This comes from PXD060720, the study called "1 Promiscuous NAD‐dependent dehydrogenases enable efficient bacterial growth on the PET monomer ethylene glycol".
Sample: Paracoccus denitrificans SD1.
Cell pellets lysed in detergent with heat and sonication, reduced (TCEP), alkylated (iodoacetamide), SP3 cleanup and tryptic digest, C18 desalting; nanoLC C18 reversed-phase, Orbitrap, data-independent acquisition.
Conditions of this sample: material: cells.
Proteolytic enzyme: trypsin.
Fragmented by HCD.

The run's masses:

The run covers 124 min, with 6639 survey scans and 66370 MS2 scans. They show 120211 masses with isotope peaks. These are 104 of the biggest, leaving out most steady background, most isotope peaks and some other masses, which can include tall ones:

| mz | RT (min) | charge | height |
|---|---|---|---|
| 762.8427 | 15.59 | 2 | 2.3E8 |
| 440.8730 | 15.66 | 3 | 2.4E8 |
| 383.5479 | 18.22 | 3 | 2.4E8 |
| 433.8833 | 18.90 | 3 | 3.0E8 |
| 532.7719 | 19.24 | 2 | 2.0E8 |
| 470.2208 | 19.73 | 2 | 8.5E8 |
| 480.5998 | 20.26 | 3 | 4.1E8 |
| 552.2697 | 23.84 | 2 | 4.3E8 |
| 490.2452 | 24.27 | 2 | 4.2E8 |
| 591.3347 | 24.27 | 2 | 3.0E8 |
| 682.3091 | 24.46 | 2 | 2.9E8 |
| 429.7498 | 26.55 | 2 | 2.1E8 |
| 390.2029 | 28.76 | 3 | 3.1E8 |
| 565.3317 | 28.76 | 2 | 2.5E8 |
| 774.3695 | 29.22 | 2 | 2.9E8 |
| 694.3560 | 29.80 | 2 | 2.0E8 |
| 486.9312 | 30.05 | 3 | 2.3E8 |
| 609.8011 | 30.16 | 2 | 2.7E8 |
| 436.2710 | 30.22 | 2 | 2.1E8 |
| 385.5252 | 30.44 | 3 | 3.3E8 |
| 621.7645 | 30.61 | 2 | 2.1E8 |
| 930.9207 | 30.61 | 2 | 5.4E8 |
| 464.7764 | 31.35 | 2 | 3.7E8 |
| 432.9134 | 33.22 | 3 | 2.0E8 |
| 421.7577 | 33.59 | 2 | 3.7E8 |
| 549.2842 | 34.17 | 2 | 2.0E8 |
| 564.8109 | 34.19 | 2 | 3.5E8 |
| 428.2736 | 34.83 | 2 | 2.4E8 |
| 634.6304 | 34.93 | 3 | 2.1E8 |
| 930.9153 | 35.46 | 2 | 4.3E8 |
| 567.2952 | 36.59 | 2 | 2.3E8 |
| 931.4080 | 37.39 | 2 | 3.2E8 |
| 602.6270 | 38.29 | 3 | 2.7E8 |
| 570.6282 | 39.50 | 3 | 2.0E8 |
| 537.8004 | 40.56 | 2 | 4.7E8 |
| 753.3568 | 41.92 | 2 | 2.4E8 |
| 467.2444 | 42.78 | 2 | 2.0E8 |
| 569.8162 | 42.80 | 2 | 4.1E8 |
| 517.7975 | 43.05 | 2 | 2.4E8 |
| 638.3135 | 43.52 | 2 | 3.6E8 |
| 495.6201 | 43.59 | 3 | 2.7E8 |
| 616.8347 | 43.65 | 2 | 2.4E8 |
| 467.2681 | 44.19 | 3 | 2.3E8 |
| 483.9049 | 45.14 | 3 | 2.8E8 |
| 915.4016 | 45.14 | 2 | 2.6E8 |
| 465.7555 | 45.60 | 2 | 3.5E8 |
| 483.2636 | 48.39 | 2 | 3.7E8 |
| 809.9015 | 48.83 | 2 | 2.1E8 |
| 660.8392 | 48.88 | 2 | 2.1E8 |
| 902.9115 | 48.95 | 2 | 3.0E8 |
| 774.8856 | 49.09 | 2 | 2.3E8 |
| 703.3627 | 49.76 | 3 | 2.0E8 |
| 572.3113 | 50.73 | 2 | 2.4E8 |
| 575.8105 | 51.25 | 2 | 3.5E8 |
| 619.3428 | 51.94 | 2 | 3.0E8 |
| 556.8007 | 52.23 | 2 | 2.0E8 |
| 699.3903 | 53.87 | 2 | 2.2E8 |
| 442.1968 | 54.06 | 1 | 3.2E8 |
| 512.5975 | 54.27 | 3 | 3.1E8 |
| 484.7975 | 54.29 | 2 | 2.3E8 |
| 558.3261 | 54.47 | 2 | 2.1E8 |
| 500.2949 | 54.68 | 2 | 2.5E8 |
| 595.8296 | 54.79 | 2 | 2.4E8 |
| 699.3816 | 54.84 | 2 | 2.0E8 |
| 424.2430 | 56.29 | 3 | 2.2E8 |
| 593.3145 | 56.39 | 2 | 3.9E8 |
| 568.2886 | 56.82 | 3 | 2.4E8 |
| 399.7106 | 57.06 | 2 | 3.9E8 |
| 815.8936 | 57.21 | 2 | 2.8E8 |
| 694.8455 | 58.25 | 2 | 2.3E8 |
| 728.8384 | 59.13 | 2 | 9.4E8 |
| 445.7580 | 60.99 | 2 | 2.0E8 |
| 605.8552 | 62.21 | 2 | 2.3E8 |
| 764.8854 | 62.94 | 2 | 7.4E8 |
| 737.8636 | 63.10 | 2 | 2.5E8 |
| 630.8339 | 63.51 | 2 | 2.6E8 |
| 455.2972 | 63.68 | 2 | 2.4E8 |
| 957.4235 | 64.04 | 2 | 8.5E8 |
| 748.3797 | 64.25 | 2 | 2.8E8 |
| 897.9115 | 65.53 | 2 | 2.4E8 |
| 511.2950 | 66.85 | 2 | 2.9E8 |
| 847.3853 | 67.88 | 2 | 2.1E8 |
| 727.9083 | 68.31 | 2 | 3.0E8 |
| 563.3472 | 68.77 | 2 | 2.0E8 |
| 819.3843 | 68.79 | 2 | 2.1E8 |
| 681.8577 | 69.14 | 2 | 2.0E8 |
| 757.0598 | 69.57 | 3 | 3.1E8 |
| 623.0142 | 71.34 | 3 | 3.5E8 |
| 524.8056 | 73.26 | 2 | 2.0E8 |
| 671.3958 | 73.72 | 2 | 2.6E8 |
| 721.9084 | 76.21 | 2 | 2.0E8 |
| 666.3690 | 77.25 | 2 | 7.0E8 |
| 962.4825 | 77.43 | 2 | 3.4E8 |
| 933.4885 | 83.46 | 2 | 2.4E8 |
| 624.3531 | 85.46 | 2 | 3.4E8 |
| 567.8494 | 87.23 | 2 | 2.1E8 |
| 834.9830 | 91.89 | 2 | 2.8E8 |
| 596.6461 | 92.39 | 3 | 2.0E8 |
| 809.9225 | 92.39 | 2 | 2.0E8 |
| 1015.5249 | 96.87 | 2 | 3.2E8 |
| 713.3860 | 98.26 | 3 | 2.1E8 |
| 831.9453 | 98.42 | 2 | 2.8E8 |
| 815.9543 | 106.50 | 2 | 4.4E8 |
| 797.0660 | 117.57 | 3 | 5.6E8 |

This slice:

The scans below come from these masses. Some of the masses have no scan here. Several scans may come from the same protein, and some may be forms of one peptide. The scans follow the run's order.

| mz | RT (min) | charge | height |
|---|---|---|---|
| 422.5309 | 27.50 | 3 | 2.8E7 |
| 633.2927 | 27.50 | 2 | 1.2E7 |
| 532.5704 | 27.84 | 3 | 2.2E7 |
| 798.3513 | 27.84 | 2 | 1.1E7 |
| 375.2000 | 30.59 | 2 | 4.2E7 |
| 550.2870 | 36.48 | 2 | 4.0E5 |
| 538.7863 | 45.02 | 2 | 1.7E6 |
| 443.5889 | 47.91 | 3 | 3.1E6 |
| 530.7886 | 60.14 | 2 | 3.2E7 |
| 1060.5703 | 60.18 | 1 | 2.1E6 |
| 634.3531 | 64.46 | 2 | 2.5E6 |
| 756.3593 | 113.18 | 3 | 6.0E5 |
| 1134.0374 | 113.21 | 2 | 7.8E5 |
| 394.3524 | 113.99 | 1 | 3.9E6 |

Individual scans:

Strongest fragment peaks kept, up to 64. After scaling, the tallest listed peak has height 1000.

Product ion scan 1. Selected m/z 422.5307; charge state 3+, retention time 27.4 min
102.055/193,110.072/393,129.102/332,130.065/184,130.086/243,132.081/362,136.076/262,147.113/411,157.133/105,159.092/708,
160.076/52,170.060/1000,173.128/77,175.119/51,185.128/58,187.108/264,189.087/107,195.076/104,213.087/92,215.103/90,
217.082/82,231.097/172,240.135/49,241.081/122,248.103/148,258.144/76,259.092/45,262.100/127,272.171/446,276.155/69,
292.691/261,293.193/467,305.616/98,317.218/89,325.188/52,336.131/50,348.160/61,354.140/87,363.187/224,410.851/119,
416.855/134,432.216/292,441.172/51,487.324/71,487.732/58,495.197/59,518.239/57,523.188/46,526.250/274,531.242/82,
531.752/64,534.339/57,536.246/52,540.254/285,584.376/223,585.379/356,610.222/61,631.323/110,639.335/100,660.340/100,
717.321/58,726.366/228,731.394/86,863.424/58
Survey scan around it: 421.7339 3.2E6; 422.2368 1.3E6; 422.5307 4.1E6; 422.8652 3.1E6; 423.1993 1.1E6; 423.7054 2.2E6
Matched peaks:
m/z 102.055: Imm-E
m/z 110.072: Imm-H
m/z 129.102: y1-H2O
m/z 130.086: y1-NH3
m/z 136.076: Imm-Y
m/z 147.113: y1
m/z 159.092: Imm-W
m/z 258.144: y2-H2O
m/z 276.155: y2
m/z 336.131: internal SEH-H2O
m/z 354.140: internal SEH
m/z 363.187: y3
m/z 416.855: p-NH3^3+
m/z 432.216: y7^2+
m/z 441.172: internal SEHS
m/z 487.732: y8-H2O^2+
m/z 526.250: y4
m/z 531.242: y9-H2O^2+
m/z 540.254: y9^2+
m/z 639.335: y5
m/z 726.366: y6
m/z 863.424: y7
First choice: WSEHSLYSEK (99%)
Source protein: Argininosuccinate synthase (argG, A1AZB7)

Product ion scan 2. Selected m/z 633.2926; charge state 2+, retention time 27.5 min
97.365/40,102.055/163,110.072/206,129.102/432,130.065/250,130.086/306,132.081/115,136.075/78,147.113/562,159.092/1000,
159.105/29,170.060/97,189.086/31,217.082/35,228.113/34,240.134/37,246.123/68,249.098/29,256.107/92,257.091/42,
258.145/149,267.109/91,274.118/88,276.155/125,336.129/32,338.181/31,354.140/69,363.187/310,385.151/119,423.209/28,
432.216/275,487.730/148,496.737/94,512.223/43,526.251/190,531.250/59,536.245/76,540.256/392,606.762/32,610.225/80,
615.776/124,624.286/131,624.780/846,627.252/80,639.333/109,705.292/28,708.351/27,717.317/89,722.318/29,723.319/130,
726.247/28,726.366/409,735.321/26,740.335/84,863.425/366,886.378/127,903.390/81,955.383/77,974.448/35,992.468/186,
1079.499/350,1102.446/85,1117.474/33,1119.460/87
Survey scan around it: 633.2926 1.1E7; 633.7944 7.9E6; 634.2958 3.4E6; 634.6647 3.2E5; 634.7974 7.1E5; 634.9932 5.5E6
The same neutral mass as scan 1, in a different charge state and at about the same time. The peaks in common include scan 1's y2, y3, y4, y5, y6, y7, y7^2+ and y9^2+.
Matched peaks:
m/z 102.055: Imm-E
m/z 110.072: Imm-H
m/z 129.102: y1-H2O
m/z 130.086: y1-NH3
m/z 136.075: Imm-Y
m/z 147.113: y1
m/z 159.092: Imm-W
m/z 189.086: internal SE-CO
m/z 217.082: internal SE
m/z 246.123: a2
m/z 249.098: internal EH-H2O
m/z 256.107: b2-H2O
m/z 258.145: y2-H2O
m/z 267.109: internal EH
m/z 274.118: b2
m/z 276.155: y2
m/z 336.129: internal SEH-H2O
m/z 338.181: internal HSL
m/z 354.140: internal SEH
m/z 363.187: y3
m/z 385.151: b3-H2O
m/z 423.209: y7-H2O^2+
m/z 432.216: y7^2+
m/z 487.730: y8-H2O^2+
m/z 496.737: y8^2+
m/z 526.251: y4
m/z 531.250: y9-H2O^2+
m/z 540.256: y9^2+
m/z 624.286: p-H2O^2+
m/z 624.780: p-NH3^2+
m/z 627.252: b5
m/z 639.333: y5
m/z 708.351: y6-H2O
m/z 722.318: b6-H2O
m/z 726.366: y6
m/z 740.335: b6
m/z 863.425: y7
m/z 903.390: b7
m/z 992.468: y8
m/z 1079.499: y9
First choice: WSEHSLYSEK (99%)
Source protein: Argininosuccinate synthase (argG, A1AZB7)

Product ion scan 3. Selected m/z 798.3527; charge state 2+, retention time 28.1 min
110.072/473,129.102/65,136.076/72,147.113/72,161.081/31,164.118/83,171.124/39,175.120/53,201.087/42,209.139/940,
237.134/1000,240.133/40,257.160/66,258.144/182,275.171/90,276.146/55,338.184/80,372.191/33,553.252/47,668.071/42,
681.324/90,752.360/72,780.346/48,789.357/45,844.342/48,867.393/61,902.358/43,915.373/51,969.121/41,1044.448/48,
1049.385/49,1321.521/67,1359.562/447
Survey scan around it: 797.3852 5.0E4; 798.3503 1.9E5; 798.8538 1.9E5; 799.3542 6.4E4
Matched peaks:
m/z 110.072: Imm-H
m/z 129.102: y1-H2O
m/z 136.076: Imm-Y
m/z 147.113: y1
m/z 209.139: a2
m/z 237.134: b2
m/z 257.160: y2-H2O
m/z 258.144: y2-NH3
m/z 275.171: y2
m/z 338.184: b3
m/z 372.191: y3-H2O
m/z 553.252: y4
m/z 681.324: y6
m/z 752.360: y7
m/z 789.357: p-H2O^2+
m/z 844.342: b7
m/z 867.393: y8
m/z 915.373: b8
m/z 1321.521: b12
m/z 1359.562: y12
First choice: HVTFEDDAGAYDQK (99%)
Source protein: Argininosuccinate synthase (argG, A1AZB7)

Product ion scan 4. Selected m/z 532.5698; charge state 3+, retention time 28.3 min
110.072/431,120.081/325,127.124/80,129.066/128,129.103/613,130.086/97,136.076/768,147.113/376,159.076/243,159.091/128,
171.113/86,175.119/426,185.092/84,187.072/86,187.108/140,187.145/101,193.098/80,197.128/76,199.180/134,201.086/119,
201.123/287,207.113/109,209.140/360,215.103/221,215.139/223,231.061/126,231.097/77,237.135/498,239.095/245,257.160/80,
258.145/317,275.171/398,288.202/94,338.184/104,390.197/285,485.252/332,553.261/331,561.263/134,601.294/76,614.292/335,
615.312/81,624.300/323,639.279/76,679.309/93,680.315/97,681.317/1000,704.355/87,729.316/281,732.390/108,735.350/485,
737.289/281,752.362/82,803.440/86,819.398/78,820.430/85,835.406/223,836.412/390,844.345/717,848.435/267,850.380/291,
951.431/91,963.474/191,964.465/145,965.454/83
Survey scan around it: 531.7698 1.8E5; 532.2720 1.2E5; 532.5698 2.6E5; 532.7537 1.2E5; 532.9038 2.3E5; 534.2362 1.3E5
Same neutral mass as scan 3, in a different charge state and at about the same time. The peaks in common include that scan's b2, b3, b7, y1, y2, y4, y6 and y7.
Matched peaks:
m/z 110.072: Imm-H
m/z 120.081: Imm-F
m/z 129.066: internal AG
m/z 129.103: y1-H2O
m/z 130.086: y1-NH3
m/z 136.076: Imm-Y
m/z 147.113: y1
m/z 159.076: internal DA-CO
m/z 187.072: internal DA
m/z 201.123: internal VT
m/z 209.140: a2
m/z 231.061: internal DD
m/z 237.135: b2
m/z 257.160: y2-H2O
m/z 258.145: y2-NH3
m/z 275.171: y2
m/z 338.184: b3
m/z 390.197: y3
m/z 485.252: b4
m/z 553.261: y4
m/z 614.292: b5
m/z 624.300: y5
m/z 681.317: y6
m/z 729.316: b6
m/z 752.362: y7
m/z 844.345: b7
First choice: HVTFEDDAGAYDQK (99%)
Source protein: Argininosuccinate synthase (argG, A1AZB7)

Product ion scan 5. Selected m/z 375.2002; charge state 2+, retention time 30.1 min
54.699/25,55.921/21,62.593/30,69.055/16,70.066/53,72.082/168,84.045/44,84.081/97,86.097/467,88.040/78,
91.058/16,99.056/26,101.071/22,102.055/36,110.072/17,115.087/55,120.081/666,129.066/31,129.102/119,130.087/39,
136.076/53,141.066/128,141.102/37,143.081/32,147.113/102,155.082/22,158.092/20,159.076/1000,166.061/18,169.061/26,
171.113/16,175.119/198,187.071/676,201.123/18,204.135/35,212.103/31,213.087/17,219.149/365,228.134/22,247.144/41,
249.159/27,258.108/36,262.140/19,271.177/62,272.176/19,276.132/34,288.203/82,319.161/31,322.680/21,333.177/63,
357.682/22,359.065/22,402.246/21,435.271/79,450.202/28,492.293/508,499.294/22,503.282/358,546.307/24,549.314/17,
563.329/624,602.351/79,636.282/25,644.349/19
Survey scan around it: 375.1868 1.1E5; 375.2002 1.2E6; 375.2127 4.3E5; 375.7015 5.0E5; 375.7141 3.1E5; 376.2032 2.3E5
Matched peaks:
m/z 86.097: Imm-L/I
m/z 88.040: a1
m/z 101.071: internal AG-CO
m/z 115.087: internal AA-CO
m/z 120.081: Imm-F
m/z 129.066: internal AG
m/z 143.081: internal AA
m/z 158.092: y1-NH3
m/z 159.076: a2
m/z 169.061: b2-H2O
m/z 175.119: y1
m/z 187.071: b2
m/z 258.108: b3
m/z 271.177: y2-NH3
m/z 276.132: internal AGF
m/z 288.203: y2
m/z 435.271: y3
m/z 492.293: y4
m/z 546.307: y5-NH3
m/z 563.329: y5
First choice: DAAGFIR (99%)
Source protein: Argininosuccinate synthase (argG, A1AZB7)

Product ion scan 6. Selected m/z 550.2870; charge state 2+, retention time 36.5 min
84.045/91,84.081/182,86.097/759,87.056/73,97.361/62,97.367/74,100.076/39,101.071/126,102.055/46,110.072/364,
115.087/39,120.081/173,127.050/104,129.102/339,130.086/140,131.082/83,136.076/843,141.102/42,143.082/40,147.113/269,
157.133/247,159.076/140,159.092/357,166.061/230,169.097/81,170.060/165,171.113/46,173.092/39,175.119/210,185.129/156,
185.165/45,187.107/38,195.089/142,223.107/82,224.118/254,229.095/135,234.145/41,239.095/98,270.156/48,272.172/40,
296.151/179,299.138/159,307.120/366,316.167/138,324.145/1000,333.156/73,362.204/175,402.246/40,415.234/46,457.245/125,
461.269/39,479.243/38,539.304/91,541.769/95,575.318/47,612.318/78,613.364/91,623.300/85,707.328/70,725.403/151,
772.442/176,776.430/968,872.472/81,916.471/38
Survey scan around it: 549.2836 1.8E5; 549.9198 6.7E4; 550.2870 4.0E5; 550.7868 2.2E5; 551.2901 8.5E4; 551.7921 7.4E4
Matched peaks:
m/z 84.081: Imm-K-NH3
m/z 87.056: Imm-N
m/z 110.072: Imm-H
m/z 120.081: Imm-F
m/z 129.102: y1-H2O
m/z 130.086: y1-NH3
m/z 147.113: y1
m/z 159.092: Imm-W
m/z 296.151: a2
m/z 316.167: internal PAF
m/z 324.145: b2
m/z 362.204: y3
m/z 415.234: internal PAFV
m/z 457.245: y8^2+
m/z 461.269: y4
m/z 541.769: p-NH3^2+
m/z 776.430: y7
First choice: WHPAFVNTK (99%)
Source protein: Swt1-like HEPN domain-containing protein (Pden_3679, A1B8A2)

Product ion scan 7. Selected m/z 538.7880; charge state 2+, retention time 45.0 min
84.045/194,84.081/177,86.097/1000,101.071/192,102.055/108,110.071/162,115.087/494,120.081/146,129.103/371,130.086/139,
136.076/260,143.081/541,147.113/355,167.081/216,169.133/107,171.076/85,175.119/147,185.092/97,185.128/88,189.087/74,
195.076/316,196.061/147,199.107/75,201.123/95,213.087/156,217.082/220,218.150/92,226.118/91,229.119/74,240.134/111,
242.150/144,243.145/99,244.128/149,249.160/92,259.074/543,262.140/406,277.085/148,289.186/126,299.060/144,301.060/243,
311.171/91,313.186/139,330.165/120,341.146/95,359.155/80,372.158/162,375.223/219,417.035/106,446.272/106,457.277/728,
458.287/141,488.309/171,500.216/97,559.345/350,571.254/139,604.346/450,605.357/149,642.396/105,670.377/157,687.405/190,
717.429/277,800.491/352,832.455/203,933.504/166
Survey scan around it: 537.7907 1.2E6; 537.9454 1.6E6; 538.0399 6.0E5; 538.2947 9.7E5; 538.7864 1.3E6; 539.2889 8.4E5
Matched peaks:
m/z 84.045: Imm-E-H2O
m/z 84.081: Imm-K-NH3
m/z 86.097: Imm-L/I
m/z 101.071: Imm-Q
m/z 102.055: a1
m/z 129.103: y1-H2O
m/z 130.086: y1-NH3
m/z 147.113: y1
m/z 213.087: b2-CH4SO
m/z 244.128: y2-H2O
m/z 259.074: b2-H2O
m/z 262.140: y2
m/z 277.085: b2
m/z 313.186: internal LQA
m/z 372.158: b3-H2O
m/z 375.223: y3
m/z 488.309: y4
m/z 500.216: b4-H2O
m/z 559.345: y5
m/z 571.254: b5-H2O
m/z 670.377: y6-NH3
m/z 687.405: y6
m/z 800.491: y7
First choice: EM(ox)LQALIDK (99%)
Source protein: Argininosuccinate synthase (argG, A1AZB7)

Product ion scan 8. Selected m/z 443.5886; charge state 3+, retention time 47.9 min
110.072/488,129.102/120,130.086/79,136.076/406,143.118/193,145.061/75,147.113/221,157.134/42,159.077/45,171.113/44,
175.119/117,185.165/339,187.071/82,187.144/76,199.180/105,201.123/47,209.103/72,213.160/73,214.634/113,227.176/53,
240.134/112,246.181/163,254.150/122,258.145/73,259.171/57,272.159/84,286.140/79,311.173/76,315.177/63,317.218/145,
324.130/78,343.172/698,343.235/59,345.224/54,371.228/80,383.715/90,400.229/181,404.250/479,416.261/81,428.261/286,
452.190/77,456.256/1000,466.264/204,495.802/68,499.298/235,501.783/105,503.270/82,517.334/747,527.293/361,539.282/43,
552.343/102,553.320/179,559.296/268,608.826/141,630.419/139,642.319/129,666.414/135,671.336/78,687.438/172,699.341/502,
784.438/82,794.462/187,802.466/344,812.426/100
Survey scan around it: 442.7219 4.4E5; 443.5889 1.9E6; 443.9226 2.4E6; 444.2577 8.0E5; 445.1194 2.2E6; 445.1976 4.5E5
Matched peaks: -
First choice: no reliable match

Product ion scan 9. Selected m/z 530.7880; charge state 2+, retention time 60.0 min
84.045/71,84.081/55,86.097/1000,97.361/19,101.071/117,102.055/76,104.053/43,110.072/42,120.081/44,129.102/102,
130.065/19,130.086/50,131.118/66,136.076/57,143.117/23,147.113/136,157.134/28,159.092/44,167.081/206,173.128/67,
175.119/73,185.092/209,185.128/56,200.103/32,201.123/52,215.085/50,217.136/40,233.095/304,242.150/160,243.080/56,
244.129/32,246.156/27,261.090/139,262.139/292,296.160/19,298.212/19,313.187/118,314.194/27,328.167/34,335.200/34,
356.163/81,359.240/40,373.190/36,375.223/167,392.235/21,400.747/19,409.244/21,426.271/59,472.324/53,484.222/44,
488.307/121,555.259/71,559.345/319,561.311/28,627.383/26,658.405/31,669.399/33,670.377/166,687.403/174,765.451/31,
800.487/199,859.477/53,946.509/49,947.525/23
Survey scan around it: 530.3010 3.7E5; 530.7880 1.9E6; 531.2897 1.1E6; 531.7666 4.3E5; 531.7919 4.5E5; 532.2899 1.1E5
Compared with scan 7, this peptide measures about 16.00 Da lighter. Recurring here: that scan's y1, y2, y3, y4, y5, y6 and y7. Moved by the same mass: that scan's b2 to 261.090.
Matched peaks:
m/z 84.045: Imm-E-H2O
m/z 84.081: Imm-K-NH3
m/z 86.097: Imm-L/I
m/z 101.071: Imm-Q
m/z 102.055: a1
m/z 104.053: Imm-M
m/z 129.102: y1-H2O
m/z 130.086: y1-NH3
m/z 147.113: y1
m/z 157.134: internal AL-CO
m/z 185.128: internal AL
m/z 200.103: internal QA
m/z 233.095: a2
m/z 242.150: internal LQ
m/z 243.080: b2-H2O
m/z 244.129: y2-H2O
m/z 261.090: b2
m/z 262.139: y2
m/z 298.212: internal ALI
m/z 313.187: internal LQA
m/z 335.200: y6-H2O^2+
m/z 356.163: b3-H2O
m/z 373.190: internal MLQ
m/z 375.223: y3
m/z 392.235: y7-NH3^2+
m/z 400.747: y7^2+
m/z 426.271: internal LQAL
m/z 484.222: b4-H2O
m/z 488.307: y4
m/z 555.259: b5-H2O
m/z 559.345: y5
m/z 669.399: y6-H2O
m/z 670.377: y6-NH3
m/z 687.403: y6
m/z 800.487: y7
First choice: EMLQALIDK (99%)
Source protein: Argininosuccinate synthase (argG, A1AZB7)

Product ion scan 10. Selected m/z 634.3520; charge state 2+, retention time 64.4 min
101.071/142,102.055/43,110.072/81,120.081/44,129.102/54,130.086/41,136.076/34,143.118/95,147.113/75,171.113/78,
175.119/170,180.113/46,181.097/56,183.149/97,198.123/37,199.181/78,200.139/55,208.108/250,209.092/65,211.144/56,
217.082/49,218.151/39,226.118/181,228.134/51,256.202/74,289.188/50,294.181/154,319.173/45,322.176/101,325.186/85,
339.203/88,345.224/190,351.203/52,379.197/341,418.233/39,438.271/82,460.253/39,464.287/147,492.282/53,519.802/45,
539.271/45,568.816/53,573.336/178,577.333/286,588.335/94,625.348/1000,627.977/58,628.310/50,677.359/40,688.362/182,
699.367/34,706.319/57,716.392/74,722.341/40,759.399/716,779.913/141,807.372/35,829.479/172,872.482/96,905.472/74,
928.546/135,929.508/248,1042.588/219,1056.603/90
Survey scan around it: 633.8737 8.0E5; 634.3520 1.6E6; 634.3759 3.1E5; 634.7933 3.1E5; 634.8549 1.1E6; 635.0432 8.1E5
Matched peaks:
m/z 101.071: a1
m/z 143.118: internal LG-CO
m/z 171.113: internal LG
m/z 175.119: y1
m/z 183.149: internal PL-CO
m/z 198.123: a2
m/z 208.108: b2-H2O
m/z 209.092: b2-NH3
m/z 211.144: internal PL
m/z 226.118: b2
m/z 322.176: b3-NH3
m/z 339.203: b3
m/z 345.224: y3
m/z 379.197: b4-NH3
m/z 460.253: y4
m/z 492.282: b5-NH3
m/z 573.336: y5
m/z 625.348: p-H2O^2+
m/z 677.359: b7-H2O
m/z 688.362: y6
m/z 759.399: y7
m/z 872.482: y8
m/z 905.472: b9-H2O
m/z 929.508: y9
m/z 1042.588: y10
First choice: QPLGIADLDAVR (99%)
Source protein: Swt1-like HEPN domain-containing protein (Pden_3679, A1B8A2)

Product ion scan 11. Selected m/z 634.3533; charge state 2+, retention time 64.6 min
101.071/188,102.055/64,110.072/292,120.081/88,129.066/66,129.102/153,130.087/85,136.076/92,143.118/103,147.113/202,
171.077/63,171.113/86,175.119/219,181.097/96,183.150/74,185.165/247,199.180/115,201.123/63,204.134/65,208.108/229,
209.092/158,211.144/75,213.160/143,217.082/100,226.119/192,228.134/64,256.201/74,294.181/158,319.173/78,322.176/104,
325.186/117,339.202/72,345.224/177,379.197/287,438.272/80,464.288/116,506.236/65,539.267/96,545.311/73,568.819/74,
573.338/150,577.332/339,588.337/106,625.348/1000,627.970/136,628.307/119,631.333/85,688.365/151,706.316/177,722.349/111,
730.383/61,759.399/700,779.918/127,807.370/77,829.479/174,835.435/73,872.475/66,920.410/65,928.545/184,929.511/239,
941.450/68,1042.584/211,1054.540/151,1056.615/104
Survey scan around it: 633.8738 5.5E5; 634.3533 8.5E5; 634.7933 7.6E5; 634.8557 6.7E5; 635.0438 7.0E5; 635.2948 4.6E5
Same precursor as scan 10 and at about the same time. The peaks in common include that scan's y1, y3, y5, y6, y7, y8, y9 and y10.
Matched peaks:
m/z 101.071: a1
m/z 143.118: internal LG-CO
m/z 171.113: internal LG
m/z 175.119: y1
m/z 183.150: internal PL-CO
m/z 208.108: b2-H2O
m/z 209.092: b2-NH3
m/z 211.144: internal PL
m/z 226.119: b2
m/z 322.176: b3-NH3
m/z 339.202: b3
m/z 345.224: y3
m/z 379.197: b4-NH3
m/z 573.338: y5
m/z 625.348: p-H2O^2+
m/z 688.365: y6
m/z 759.399: y7
m/z 872.475: y8
m/z 929.511: y9
m/z 1042.584: y10
First choice: QPLGIADLDAVR (99%)
Source protein: Swt1-like HEPN domain-containing protein (Pden_3679, A1B8A2)

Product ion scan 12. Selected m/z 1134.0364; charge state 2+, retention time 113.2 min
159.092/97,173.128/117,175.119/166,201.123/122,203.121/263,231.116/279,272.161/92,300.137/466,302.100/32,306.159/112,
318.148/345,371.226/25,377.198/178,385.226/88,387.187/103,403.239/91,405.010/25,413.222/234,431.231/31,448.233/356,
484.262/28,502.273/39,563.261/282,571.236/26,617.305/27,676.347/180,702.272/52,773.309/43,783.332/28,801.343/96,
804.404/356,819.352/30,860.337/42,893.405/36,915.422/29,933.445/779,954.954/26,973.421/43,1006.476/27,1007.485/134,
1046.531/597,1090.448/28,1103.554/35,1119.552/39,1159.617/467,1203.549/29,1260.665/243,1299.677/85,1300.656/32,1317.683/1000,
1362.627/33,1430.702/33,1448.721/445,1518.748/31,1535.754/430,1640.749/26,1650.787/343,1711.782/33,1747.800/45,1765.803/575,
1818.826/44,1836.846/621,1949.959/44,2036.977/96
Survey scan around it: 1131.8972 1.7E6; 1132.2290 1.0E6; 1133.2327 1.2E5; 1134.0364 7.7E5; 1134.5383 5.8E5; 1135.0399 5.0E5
Matched peaks:
m/z 173.128: internal SI-CO
m/z 175.119: y1
m/z 201.123: internal SI
m/z 203.121: a2
m/z 231.116: b2
m/z 272.161: internal SIA
m/z 300.137: b3-H2O
m/z 302.100: internal ADD
m/z 306.159: y2
m/z 318.148: b3
m/z 371.226: internal VSIA
m/z 377.198: y3
m/z 387.187: internal SIAD
m/z 403.239: a4
m/z 413.222: b4-H2O
m/z 431.231: b4
m/z 448.233: y4
m/z 484.262: b5-H2O
m/z 502.273: b5
m/z 563.261: y5
m/z 617.305: b6
m/z 676.347: y6
m/z 801.343: b8-H2O
m/z 804.404: y7
m/z 819.352: b8
m/z 915.422: y8-H2O
m/z 933.445: y8
m/z 1046.531: y9
m/z 1090.448: b11-H2O
m/z 1159.617: y10
m/z 1203.549: b12-H2O
m/z 1260.665: y11
m/z 1299.677: y12-H2O
m/z 1300.656: y12-NH3
m/z 1317.683: y12
m/z 1430.702: y13-H2O
m/z 1448.721: y13
m/z 1518.748: y14-NH3
m/z 1535.754: y14
m/z 1650.787: y15
m/z 1747.800: y16-H2O
m/z 1765.803: y16
m/z 1818.826: y17-H2O
m/z 1836.846: y17
m/z 2036.977: y19
First choice: MVSIADDSMGTLIEQLDAAMR (99%)
Source protein: Swt1-like HEPN domain-containing protein (Pden_3679, A1B8A2)

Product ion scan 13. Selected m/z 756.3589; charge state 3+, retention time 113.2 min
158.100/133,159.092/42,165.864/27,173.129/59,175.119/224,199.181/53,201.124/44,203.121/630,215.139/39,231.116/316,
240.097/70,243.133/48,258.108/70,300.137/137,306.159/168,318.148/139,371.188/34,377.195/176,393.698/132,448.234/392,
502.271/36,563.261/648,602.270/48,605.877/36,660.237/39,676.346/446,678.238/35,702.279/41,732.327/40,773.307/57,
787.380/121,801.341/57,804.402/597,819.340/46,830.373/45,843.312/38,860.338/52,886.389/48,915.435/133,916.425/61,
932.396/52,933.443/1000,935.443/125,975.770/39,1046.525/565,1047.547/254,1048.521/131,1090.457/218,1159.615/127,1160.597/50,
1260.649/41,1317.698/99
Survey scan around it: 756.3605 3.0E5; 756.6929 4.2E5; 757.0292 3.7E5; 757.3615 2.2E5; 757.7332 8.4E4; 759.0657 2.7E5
The same neutral mass as scan 12, in a different charge state and at about the same time. Shared peaks include scan 12's y5, y6, y7, y8, y9, y10, y11 and y12.
Matched peaks:
m/z 173.129: internal SI-CO
m/z 175.119: y1
m/z 201.124: internal SI
m/z 203.121: a2
m/z 215.139: internal TL
m/z 231.116: b2
m/z 240.097: internal EQ-H2O
m/z 243.133: internal IE
m/z 258.108: internal EQ
m/z 300.137: b3-H2O
m/z 306.159: y2
m/z 318.148: b3
m/z 377.195: y3
m/z 393.698: y7-H2O^2+
m/z 448.234: y4
m/z 502.271: b5
m/z 563.261: y5
m/z 676.346: y6
m/z 732.327: b7
m/z 787.380: y7-NH3
m/z 801.341: b8-H2O
m/z 804.402: y7
m/z 915.435: y8-H2O
m/z 916.425: y8-NH3
m/z 932.396: b9-H2O
m/z 933.443: y8
m/z 1046.525: y9
m/z 1090.457: b11-H2O
m/z 1159.615: y10
m/z 1260.649: y11
m/z 1317.698: y12
First choice: MVSIADDSMGTLIEQLDAAMR (99%)
Source protein: Swt1-like HEPN domain-containing protein (Pden_3679, A1B8A2)

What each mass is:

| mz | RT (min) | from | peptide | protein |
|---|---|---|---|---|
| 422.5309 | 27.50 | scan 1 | WSEHSLYSEK | argG |
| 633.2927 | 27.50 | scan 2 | WSEHSLYSEK | argG |
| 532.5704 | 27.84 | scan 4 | HVTFEDDAGAYDQK | argG |
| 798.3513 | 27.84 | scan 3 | HVTFEDDAGAYDQK | argG |
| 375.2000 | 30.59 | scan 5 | DAAGFIR | argG |
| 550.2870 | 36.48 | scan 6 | WHPAFVNTK | Swt1-like HEPN domain-containing protein (A1B8A2) |
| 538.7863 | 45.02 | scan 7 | EM(ox)LQALIDK | argG |
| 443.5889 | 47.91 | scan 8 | unknown | - |
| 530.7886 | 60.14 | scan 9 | EMLQALIDK | argG |
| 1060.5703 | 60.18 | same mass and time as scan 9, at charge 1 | EMLQALIDK | argG |
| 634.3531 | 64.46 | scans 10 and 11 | QPLGIADLDAVR | Swt1-like HEPN domain-containing protein (A1B8A2) |
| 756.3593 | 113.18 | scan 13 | MVSIADDSMGTLIEQLDAAMR | Swt1-like HEPN domain-containing protein (A1B8A2) |
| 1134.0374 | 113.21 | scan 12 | MVSIADDSMGTLIEQLDAAMR | Swt1-like HEPN domain-containing protein (A1B8A2) |
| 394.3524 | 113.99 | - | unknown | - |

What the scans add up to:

- Scans 1, 2, 3, 4, 5, 7 and 9: 4 peptides of Argininosuccinate synthase (argG, A1AZB7). These scans cover residues 329-337 and 361-391 of its 408 residues.
- Scans 6, 10, 11, 12 and 13: 3 peptides of Swt1-like HEPN domain-containing protein (Pden_3679, A1B8A2). These scans cover residues 64-84, 123-131 and 137-148 of its 177 residues.